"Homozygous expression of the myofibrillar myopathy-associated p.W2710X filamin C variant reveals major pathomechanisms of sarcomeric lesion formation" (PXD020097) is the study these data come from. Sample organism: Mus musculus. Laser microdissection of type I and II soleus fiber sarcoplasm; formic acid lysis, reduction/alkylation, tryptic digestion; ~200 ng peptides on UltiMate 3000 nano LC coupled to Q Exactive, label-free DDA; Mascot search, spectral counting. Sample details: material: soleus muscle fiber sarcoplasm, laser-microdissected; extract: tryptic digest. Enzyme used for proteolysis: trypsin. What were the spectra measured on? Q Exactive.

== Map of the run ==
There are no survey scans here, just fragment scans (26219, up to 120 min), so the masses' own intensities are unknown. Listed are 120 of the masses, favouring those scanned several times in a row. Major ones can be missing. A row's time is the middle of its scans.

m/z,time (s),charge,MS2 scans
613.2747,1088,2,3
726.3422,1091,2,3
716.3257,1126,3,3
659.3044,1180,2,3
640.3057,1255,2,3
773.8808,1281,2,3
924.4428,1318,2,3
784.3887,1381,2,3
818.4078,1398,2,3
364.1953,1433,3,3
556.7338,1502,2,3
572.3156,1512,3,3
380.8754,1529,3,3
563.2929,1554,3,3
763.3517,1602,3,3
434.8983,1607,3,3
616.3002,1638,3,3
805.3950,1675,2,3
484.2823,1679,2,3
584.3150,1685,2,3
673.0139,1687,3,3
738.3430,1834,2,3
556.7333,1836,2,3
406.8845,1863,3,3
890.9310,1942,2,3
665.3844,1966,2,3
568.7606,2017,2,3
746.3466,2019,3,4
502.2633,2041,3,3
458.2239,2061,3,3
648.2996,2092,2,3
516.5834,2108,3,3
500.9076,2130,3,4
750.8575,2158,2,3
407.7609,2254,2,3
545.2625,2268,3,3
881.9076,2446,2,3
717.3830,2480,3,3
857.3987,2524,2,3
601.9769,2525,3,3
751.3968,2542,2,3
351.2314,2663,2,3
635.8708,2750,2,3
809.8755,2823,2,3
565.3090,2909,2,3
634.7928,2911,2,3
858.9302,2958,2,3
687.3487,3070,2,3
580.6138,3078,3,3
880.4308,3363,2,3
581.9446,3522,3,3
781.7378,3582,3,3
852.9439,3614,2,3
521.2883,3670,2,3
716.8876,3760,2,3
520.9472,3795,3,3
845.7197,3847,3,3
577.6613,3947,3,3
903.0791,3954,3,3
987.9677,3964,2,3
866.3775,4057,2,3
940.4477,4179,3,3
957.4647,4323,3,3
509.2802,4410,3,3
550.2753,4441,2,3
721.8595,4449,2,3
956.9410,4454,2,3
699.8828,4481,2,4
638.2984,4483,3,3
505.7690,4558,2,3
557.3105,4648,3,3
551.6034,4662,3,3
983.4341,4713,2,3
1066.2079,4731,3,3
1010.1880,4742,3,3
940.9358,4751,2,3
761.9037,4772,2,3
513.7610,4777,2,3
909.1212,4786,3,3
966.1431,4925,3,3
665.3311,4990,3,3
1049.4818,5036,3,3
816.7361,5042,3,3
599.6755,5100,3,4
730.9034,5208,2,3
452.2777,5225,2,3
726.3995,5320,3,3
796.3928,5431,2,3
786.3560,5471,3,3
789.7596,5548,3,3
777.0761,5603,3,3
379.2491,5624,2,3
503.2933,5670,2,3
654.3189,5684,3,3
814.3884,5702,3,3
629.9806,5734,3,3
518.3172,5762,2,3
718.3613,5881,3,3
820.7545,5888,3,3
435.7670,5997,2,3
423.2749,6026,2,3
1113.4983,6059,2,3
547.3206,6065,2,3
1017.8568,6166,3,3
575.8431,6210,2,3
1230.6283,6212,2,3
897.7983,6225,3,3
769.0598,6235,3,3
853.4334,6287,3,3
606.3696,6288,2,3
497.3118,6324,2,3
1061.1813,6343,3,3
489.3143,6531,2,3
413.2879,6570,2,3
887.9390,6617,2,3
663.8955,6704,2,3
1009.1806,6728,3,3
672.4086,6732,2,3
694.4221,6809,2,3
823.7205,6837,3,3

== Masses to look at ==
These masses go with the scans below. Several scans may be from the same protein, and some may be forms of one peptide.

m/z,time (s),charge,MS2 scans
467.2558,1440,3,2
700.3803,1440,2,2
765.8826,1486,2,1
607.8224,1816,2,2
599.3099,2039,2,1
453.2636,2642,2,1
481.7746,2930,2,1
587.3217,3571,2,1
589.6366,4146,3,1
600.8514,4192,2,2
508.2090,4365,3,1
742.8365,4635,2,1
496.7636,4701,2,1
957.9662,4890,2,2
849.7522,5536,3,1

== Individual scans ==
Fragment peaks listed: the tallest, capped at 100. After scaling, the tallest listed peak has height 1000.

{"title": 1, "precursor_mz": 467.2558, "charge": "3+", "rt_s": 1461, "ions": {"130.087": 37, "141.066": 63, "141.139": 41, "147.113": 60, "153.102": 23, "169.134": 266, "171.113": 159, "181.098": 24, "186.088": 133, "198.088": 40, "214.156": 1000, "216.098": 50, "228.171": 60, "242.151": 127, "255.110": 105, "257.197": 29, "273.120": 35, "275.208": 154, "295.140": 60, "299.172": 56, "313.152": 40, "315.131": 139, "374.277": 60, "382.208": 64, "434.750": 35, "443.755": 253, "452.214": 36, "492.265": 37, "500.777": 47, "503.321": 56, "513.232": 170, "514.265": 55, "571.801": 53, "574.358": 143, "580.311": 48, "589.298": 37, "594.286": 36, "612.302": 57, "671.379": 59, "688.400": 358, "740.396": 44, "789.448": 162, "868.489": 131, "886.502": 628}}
Peptide matches:
  (cam)-ALGTNPTNAEVKK (70%)
  other (30%)
Protein: Myosin light chain 1/3, skeletal muscle isoform (Myl1, P05977), if the peptide is right
Peak assignments:
214.16 → a2
886.50 → y8
688.40 → y6
443.76 → y8++
513.23 → PTNAE internal
789.45 → y7
171.11 → LG internal
275.21 → y2
574.36 → y5
315.13 → NAE internal
186.09 → NA internal
868.49 → y8-H2O
242.15 → b2
255.11 → GTN-H2O internal
382.21 → b4-H2O
228.17 → VK internal
295.14 → TNP-H2O internal
147.11 → y1
374.28 → y3
671.38 → y6-NH3
612.30 → PTNAEV internal
299.17 → b3
503.32 → y4
514.27 → b5
216.10 → TN internal
500.78 → y9++
313.15 → TNP internal
198.09 → TN-H2O internal
492.27 → y9-NH3++
130.09 → y1-NH3
594.29 → b6-NH3
434.75 → y8-H2O++
273.12 → GTN internal
257.20 → y2-H2O

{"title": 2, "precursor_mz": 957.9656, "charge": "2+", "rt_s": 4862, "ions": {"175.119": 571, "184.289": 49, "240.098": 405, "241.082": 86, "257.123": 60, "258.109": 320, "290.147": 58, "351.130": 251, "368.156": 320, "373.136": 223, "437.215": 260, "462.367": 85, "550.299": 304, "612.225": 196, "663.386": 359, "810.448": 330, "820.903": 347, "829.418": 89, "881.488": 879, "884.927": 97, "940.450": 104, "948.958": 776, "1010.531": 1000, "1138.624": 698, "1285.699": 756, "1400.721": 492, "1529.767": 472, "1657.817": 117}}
Peptide matches:
  EQQEDFKEAFLLFDR (99%)
Protein: Myosin light chain 1/3, skeletal muscle isoform (Myl1, P05977)
Peak assignments:
1010.53 → y8
881.49 → y7
948.96 → prec-H2O++
1285.70 → y10
1138.62 → y9
175.12 → y1
1400.72 → y11
1529.77 → y12
240.10 → b2-H2O
663.39 → y5
820.90 → y13-NH3++
810.45 → y6
368.16 → b3-H2O
258.11 → b2
550.30 → y4
437.22 → y3
373.14 → QED internal
612.23 → b5-H2O
1657.82 → y13
884.93 → y14-NH3++
829.42 → y13++
241.08 → b2-NH3
257.12 → QQ internal
290.15 → y2

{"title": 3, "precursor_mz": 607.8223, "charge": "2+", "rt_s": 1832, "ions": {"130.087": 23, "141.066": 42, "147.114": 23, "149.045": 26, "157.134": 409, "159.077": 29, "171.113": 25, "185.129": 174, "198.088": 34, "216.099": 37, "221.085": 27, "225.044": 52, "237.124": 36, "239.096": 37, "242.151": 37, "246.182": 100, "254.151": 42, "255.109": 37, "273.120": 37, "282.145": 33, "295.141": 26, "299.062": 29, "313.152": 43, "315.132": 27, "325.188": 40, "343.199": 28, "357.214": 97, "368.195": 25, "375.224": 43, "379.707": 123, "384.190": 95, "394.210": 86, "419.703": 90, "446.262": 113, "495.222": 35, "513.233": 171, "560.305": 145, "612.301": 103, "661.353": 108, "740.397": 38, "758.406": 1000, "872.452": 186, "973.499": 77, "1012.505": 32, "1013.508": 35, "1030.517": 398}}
Peptide matches:
  ALGTNPTNAEVK (99%)
Protein: Myosin light chain 1/3, skeletal muscle isoform (Myl1, P05977)
Peak assignments:
758.41 → y7
157.13 → a2
1030.52 → y10
872.45 → y8
185.13 → b2
513.23 → PTNAE internal
560.31 → y5
379.71 → y7++
446.26 → y4
661.35 → y6
612.30 → PTNAEV internal
246.18 → y2
357.21 → y3-H2O
384.19 → PTNA internal
973.50 → y9
313.15 → TNP internal
375.22 → y3
141.07 → GT-H2O internal
325.19 → b4-H2O
740.40 → y7-H2O
273.12 → GTN internal
216.10 → TN internal
255.11 → GTN-H2O internal
242.15 → b3
1013.51 → y10-H2O 13C
198.09 → TN-H2O internal
1012.51 → y10-H2O
159.08 → GT internal
343.20 → b4
315.13 → NAE internal
295.14 → TNP-H2O internal
171.11 → LG internal
147.11 → y1
130.09 → y1-NH3

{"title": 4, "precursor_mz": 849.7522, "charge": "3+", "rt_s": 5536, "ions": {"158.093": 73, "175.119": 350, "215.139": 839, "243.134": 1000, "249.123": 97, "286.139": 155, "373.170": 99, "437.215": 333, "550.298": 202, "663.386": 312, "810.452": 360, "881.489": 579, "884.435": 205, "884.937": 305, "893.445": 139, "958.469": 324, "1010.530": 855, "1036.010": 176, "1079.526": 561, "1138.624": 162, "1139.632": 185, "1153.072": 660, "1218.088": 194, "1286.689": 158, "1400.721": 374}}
Compared with scan 2, this peptide measures about 632.32 Da heavier. Recurring here: scan 2's y3, y4, y5, y6, y7, y8, y9 and y11.
Peptide matches:
  IEFSK(fo)EQQEDFKEAFLLFDR (90%)
Protein: Myosin light chain 1/3, skeletal muscle isoform (Myl1, P05977)
Peak assignments:
243.13 → b2
1010.53 → y8
215.14 → a2
881.49 → y7
1079.53 → y17++
1400.72 → y11
810.45 → y6
175.12 → y1
437.22 → y3
663.39 → y5
884.94 → y14-NH3++
884.44 → y14-H2O++
550.30 → y4
1139.63 → y9 13C
1036.01 → y16++
1138.62 → y9
286.14 → K(fo)E internal
893.45 → y14++
373.17 → b6-NH3++
158.09 → y1-NH3

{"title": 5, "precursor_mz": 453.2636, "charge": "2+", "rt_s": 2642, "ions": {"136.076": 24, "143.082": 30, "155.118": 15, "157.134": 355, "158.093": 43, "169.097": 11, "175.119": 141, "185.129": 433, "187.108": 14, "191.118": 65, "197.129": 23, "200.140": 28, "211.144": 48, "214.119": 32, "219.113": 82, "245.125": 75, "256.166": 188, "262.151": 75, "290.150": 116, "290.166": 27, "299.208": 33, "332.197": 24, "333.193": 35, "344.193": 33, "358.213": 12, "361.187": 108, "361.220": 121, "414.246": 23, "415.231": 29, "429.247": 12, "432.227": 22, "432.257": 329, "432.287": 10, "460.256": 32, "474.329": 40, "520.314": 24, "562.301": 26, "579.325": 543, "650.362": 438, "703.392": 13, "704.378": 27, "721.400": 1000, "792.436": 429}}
Peptide matches:
  LAAAFAVSR (99%)
Protein: Trifunctional enzyme subunit beta, mitochondrial (Hadhb, Q99JY0)
Peak assignments:
721.40 → y7
579.33 → y5
650.36 → y6
185.13 → b2
792.44 → y8
157.13 → a2
432.26 → y4
256.17 → b3
175.12 → y1
361.22 → y3
290.15 → AAF internal
361.19 → AAAF internal
219.11 → AF internal
245.13 → y2-NH3
262.15 → y2
191.12 → AF-CO internal
158.09 → y1-NH3
344.19 → y3-NH3
214.12 → AAA internal
143.08 → AA internal
415.23 → y4-NH3
290.17 → y5++
704.38 → y7-NH3
562.30 → y5-NH3
414.25 → y4-H2O
187.11 → VS internal
703.39 → y7-H2O
169.10 → VS-H2O internal

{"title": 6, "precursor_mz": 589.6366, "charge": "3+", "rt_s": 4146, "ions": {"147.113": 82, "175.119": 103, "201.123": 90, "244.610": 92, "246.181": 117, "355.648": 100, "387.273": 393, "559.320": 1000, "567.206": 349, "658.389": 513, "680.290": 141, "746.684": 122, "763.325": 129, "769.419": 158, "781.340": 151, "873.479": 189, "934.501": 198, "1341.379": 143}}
Peptide matches:
  TGEC(triox)KITLSQVGDVLR (85%)
  other (15%)
Protein: Myosin light chain 1/3, skeletal muscle isoform (Myl1, P05977)
Peak assignments:
559.32 → y5
658.39 → y6
387.27 → y3
567.21 → b5
873.48 → y8
769.42 → y7-NH3
781.34 → b7
680.29 → b6
763.33 → b7-H2O
175.12 → y1
201.12 → LS internal

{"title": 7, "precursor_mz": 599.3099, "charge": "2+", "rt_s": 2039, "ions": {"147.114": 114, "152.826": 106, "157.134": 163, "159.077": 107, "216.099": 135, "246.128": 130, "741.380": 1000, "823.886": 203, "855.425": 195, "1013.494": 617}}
Peptide matches:
  ALGTNPTN(-nh3)AEVK (35%)
  other (65%)
Protein: Myosin light chain 1/3, skeletal muscle isoform (Myl1, P05977), if the peptide is right
Peak assignments:
741.38 → y7
1013.49 → y10
855.43 → y8
157.13 → a2
216.10 → TN internal
147.11 → y1
159.08 → GT internal

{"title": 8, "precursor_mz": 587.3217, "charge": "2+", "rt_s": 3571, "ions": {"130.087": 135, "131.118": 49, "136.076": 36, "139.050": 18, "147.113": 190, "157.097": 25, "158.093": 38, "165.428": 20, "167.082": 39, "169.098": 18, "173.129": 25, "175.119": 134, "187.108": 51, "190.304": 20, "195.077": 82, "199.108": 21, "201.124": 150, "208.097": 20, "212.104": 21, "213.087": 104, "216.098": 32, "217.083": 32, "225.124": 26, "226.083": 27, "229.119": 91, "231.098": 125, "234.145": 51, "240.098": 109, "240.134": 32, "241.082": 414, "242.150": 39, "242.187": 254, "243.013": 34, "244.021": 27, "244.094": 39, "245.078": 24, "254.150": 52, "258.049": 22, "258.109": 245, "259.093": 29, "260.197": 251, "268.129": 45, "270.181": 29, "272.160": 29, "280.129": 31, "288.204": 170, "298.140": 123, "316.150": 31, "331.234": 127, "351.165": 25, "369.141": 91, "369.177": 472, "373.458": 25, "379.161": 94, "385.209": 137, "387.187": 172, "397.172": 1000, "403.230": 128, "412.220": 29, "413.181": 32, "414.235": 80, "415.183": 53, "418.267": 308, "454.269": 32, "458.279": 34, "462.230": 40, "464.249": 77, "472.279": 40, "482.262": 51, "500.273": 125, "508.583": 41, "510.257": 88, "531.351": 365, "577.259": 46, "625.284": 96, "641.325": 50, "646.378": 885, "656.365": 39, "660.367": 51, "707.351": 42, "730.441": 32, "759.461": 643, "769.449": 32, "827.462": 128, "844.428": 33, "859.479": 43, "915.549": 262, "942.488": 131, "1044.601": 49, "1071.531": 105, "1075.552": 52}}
Peptide matches:
  EEK(fo)IDLSAIK (90%)
Protein: Myosin light chain 1/3, skeletal muscle isoform (Myl1, P05977)
Peak assignments:
397.17 → b3-H2O
646.38 → y6
759.46 → y7
241.08 → b2-H2O
531.35 → y5
418.27 → y4
915.55 → y8
242.19 → y2-H2O
260.20 → y2
147.11 → y1
387.19 → a3
201.12 → LS internal
385.21 → K(fo)ID internal
130.09 → y1-NH3
331.23 → y3
231.10 → a2
298.14 → DLS-H2O internal
625.28 → b5-H2O
229.12 → ID internal
510.26 → b4-H2O
415.18 → b3
254.15 → LSA-H2O internal
1044.60 → y9
458.28 → y8++
316.15 → DLS internal
272.16 → LSA internal
270.18 → K(fo)I internal
259.09 → b2
173.13 → LS-CO internal

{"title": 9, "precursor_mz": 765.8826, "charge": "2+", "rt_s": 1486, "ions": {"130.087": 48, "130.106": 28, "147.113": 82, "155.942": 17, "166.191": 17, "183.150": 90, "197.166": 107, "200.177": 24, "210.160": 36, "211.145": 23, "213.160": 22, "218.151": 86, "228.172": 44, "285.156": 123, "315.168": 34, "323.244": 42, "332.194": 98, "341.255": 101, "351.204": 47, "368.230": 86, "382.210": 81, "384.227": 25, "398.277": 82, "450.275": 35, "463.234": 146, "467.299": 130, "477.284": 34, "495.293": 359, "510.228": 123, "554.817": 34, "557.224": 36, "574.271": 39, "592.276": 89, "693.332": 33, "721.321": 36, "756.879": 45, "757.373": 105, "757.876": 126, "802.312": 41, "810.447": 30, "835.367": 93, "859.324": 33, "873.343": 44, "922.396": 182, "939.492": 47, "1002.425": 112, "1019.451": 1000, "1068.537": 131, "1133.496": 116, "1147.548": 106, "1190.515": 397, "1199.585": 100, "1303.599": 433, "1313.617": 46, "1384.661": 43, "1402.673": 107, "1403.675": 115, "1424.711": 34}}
Peptide matches:
  KVLGNPSNEEMNAK (99%)
Protein: Myosin light chain 1/3, skeletal muscle isoform (Myl1, P05977)
Peak assignments:
1019.45 → y9
1303.60 → y12
1190.52 → y11
495.29 → b5-NH3
922.40 → y8
463.23 → y4
1068.54 → b10
757.88 → prec-NH3++ 13C
285.16 → LGN internal
510.23 → y9++
1133.50 → y10
1403.68 → y13 13C
1002.43 → y9-NH3
1402.67 → y13
757.37 → prec-NH3++
341.26 → b3
1199.59 → b11
332.19 → y3
835.37 → y7
592.28 → y5
218.15 → y2
147.11 → y1
398.28 → b4
382.21 → LGNP internal
130.09 → y1-NH3
939.49 → b9
1313.62 → b12
756.88 → prec-H2O++
228.17 → b2
1384.66 → b13
323.24 → b3-H2O
574.27 → y5-H2O
210.16 → b2-H2O
721.32 → y6
557.22 → PSNEE internal
315.17 → y3-NH3
810.45 → b8
384.23 → VLGN internal
200.18 → a2
211.15 → b2-NH3
213.16 → VL internal

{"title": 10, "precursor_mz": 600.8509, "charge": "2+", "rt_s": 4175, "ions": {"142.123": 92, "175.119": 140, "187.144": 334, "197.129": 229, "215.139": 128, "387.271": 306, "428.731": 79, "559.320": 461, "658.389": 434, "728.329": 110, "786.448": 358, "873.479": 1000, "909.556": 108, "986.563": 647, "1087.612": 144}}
Relative to scan 6, the neutral mass is about 566.20 Da lighter. The peaks in common include scan 6's y1, y3, y5, y6 and y8. Shifted by that mass: that scan's b7 to 215.14 (b2 here).
Peptide matches:
  ITLSQVGDVLR (99%)
Protein: Myosin light chain 1/3, skeletal muscle isoform (Myl1, P05977)
Peak assignments:
873.48 → y8
986.56 → y9
559.32 → y5
658.39 → y6
786.45 → y7
187.14 → a2
387.27 → y3
197.13 → b2-H2O
1087.61 → y10
175.12 → y1
215.14 → b2
428.73 → y8-NH3++

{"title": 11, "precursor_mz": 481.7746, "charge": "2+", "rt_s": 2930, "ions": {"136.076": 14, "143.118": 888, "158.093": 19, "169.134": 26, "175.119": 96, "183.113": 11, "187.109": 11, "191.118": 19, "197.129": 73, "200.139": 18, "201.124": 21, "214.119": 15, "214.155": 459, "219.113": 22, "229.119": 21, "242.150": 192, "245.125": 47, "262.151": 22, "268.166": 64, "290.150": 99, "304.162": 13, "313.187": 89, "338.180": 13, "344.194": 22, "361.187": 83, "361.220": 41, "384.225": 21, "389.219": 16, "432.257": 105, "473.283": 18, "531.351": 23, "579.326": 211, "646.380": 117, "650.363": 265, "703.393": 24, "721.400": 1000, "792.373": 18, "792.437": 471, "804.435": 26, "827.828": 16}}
Compared with scan 5, this peptide measures about 57.02 Da heavier. Shared peaks include that scan's y1, y2, y3, y4, y5, y6, y7 and y8. Moved by the same mass: scan 5's b2 to 242.15, b3 to 313.19.
Peptide matches:
  (cam)-LAAAFAVSR (85%)
  other (15%)
Protein: Trifunctional enzyme subunit beta, mitochondrial (Hadhb, Q99JY0)
Peak assignments:
721.40 → y7
143.12 → a1
792.44 → y8
214.16 → a2
650.36 → y6
579.33 → y5
242.15 → b2
432.26 → y4
290.15 → AAF internal
175.12 → y1
313.19 → b3
361.19 → AAAF internal
245.13 → y2-NH3
361.22 → y3
703.39 → y7-H2O
344.19 → y3-NH3
262.15 → y2
219.11 → AF internal
384.23 → b4
158.09 → y1-NH3
191.12 → AF-CO internal
389.22 → AFAV internal
214.12 → AAA internal
187.11 → VS internal

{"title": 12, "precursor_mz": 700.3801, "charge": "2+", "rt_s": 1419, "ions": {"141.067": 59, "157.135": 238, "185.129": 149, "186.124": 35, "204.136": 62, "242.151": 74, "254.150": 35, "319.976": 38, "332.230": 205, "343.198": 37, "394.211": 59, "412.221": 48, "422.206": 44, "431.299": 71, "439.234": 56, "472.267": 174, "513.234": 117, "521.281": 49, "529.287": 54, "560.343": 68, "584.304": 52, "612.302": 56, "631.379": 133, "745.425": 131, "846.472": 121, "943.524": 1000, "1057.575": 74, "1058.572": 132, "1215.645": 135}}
Relative to scan 3, this peptide measures about 185.12 Da heavier. Recurring here: scan 3's b2, b3 and b4. Moved by the same mass: scan 3's y1 to 332.23 (y2 here), y2 to 431.30 (y3 here), y3 to 560.34 (y4 here), y4 to 631.38 (y5 here), y5 to 745.43 (y6 here).
Peptide matches:
  ALGTNPTNAEVKK(cam) (55%)
  ALGTNPTNAEVK(cam)K (15%)
  other (30%)
Positional isomers that this scan does not fully resolve.
Protein: Myosin light chain 1/3, skeletal muscle isoform (Myl1, P05977), if the peptide is right
Peak assignments under the best match:
943.52 → y8
157.14 → a2
332.23 → y2
472.27 → y8++
185.13 → b2
1215.65 → y11
631.38 → y5
745.43 → y6
846.47 → y7
513.23 → PTNAE internal
242.15 → b3
1057.58 → y9
431.30 → y3
560.34 → y4
204.14 → y1
612.30 → PTNAEV internal
439.23 → b5-H2O
529.29 → y9++
343.20 → b4
186.12 → y1-H2O

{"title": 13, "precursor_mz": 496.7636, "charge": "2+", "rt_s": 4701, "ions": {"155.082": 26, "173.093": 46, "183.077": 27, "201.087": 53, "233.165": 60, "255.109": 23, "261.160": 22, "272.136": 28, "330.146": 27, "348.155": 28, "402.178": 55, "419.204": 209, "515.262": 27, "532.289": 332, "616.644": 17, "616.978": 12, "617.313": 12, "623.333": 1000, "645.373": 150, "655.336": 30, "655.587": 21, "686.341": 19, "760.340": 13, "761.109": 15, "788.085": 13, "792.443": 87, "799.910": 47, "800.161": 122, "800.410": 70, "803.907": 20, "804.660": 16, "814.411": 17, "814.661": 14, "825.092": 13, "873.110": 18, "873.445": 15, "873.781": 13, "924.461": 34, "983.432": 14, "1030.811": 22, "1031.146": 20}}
Peptide matches:
  EAFLLFD(-h2o)R (85%)
  other (15%)
Protein: Myosin light chain 1/3, skeletal muscle isoform (Myl1, P05977) (or a close relative)
Peak assignments:
532.29 → y4
419.20 → y3
645.37 → y5
792.44 → y6
233.17 → FL-CO internal
402.18 → y3-NH3
201.09 → b2
173.09 → a2
272.14 → y2
348.16 → b3
330.15 → b3-H2O
515.26 → y4-NH3
183.08 → b2-H2O
255.11 → y2-NH3
261.16 → FL internal

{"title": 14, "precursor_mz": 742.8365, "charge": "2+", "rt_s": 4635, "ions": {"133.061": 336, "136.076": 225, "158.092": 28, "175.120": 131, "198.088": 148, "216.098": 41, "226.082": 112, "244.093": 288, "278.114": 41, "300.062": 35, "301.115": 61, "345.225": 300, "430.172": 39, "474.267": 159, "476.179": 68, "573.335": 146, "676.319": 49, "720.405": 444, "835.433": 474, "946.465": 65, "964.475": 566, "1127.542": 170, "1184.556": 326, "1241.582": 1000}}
Peptide matches:
  DQGGYEDFVEGLR (99%)
Protein: Myosin light chain 1/3, skeletal muscle isoform (Myl1, P05977)
Peak assignments:
1241.58 → y11
964.48 → y8
835.43 → y7
720.41 → y6
1184.56 → y10
345.23 → y3
244.09 → b2
136.08 → Y immonium
1127.54 → y9
474.27 → y4
573.34 → y5
175.12 → y1
226.08 → b2-H2O
946.47 → y8-H2O
301.12 → b3
676.32 → y12-H2O++
216.10 → a2
278.11 → GGY internal
158.09 → y1-NH3

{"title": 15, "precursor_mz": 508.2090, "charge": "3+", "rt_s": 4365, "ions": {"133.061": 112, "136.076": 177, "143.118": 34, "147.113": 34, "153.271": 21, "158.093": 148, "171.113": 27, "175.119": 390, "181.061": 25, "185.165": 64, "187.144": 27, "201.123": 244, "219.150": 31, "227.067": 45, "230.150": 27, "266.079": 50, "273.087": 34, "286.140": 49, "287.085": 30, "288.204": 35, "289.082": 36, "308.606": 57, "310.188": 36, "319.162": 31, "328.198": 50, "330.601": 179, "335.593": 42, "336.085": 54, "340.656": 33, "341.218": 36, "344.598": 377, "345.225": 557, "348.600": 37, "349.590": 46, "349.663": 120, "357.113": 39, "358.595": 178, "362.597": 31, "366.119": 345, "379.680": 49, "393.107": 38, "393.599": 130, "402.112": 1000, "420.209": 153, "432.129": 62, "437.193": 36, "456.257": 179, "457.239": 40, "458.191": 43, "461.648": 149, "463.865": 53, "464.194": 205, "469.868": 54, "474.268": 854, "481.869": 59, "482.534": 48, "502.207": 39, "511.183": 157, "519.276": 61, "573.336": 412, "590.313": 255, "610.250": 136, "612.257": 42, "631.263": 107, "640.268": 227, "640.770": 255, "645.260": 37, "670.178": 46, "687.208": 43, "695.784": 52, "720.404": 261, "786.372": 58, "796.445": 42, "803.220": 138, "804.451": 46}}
Against scan 14, the neutral mass is about 37.95 Da heavier. Recurring here: scan 14's y1, y3, y4, y5 and y6.
Peptide matches:
  DQGGYEDFVEGLR, carrying a calcium ion in place of two protons (+37.947 Da) at an undetermined site (90%)
Protein: Myosin light chain 1/3, skeletal muscle isoform (Myl1, P05977)
Peak assignments:
474.27 → y4
345.23 → y3
573.34 → y5
175.12 → y1
720.40 → y6
640.77 → y11++ 13C
640.27 → y11++
456.26 → y4-H2O
136.08 → Y immonium
158.09 → y1-NH3
803.22 → b7
631.26 → y11-H2O++
469.87 → y12+++
695.78 → y12-NH3++
328.20 → y3-NH3
286.14 → VEG internal
227.07 → b2-NH3
457.24 → y4-NH3
502.21 → prec-H2O+++
437.19 → y7++
288.20 → y2

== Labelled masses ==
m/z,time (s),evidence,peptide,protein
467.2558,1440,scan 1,(cam)-ALGTNPTNAEVKK (uncertain),"Myl1, if the peptide is right"
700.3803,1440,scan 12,ALGTNPTNAEVKK(cam) (uncertain),"Myl1, if the peptide is right"
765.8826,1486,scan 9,KVLGNPSNEEMNAK,Myl1
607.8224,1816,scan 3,ALGTNPTNAEVK,Myl1
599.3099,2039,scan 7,ALGTNPTN(-nh3)AEVK (only a guess),"Myl1, if the peptide is right"
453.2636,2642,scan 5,LAAAFAVSR,Hadhb
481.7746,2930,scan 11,(cam)-LAAAFAVSR,Hadhb
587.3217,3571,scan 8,EEK(fo)IDLSAIK,Myl1
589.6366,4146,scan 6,TGEC(triox)KITLSQVGDVLR,Myl1
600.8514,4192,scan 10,ITLSQVGDVLR,Myl1
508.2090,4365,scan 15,"DQGGYEDFVEGLR, carrying a calcium ion in place of two protons (+37.947 Da) at an undetermined site",Myl1
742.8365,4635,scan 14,DQGGYEDFVEGLR,Myl1
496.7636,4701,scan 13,EAFLLFD(-h2o)R,Myl1 (or a close relative)
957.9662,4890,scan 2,EQQEDFKEAFLLFDR,Myl1
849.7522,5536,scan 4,IEFSK(fo)EQQEDFKEAFLLFDR,Myl1

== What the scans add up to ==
- Scans 2, 3, 4, 6, 8, 9, 10, 13, 14 and 15: 9 peptides of Myosin light chain 1/3, skeletal muscle isoform (Myl1, P05977). These scans cover residues 29-100 and 119-131 of its 188 residues. 1 of the peptides could also come from a close relative. Scans 1, 7 and 12 may belong here too.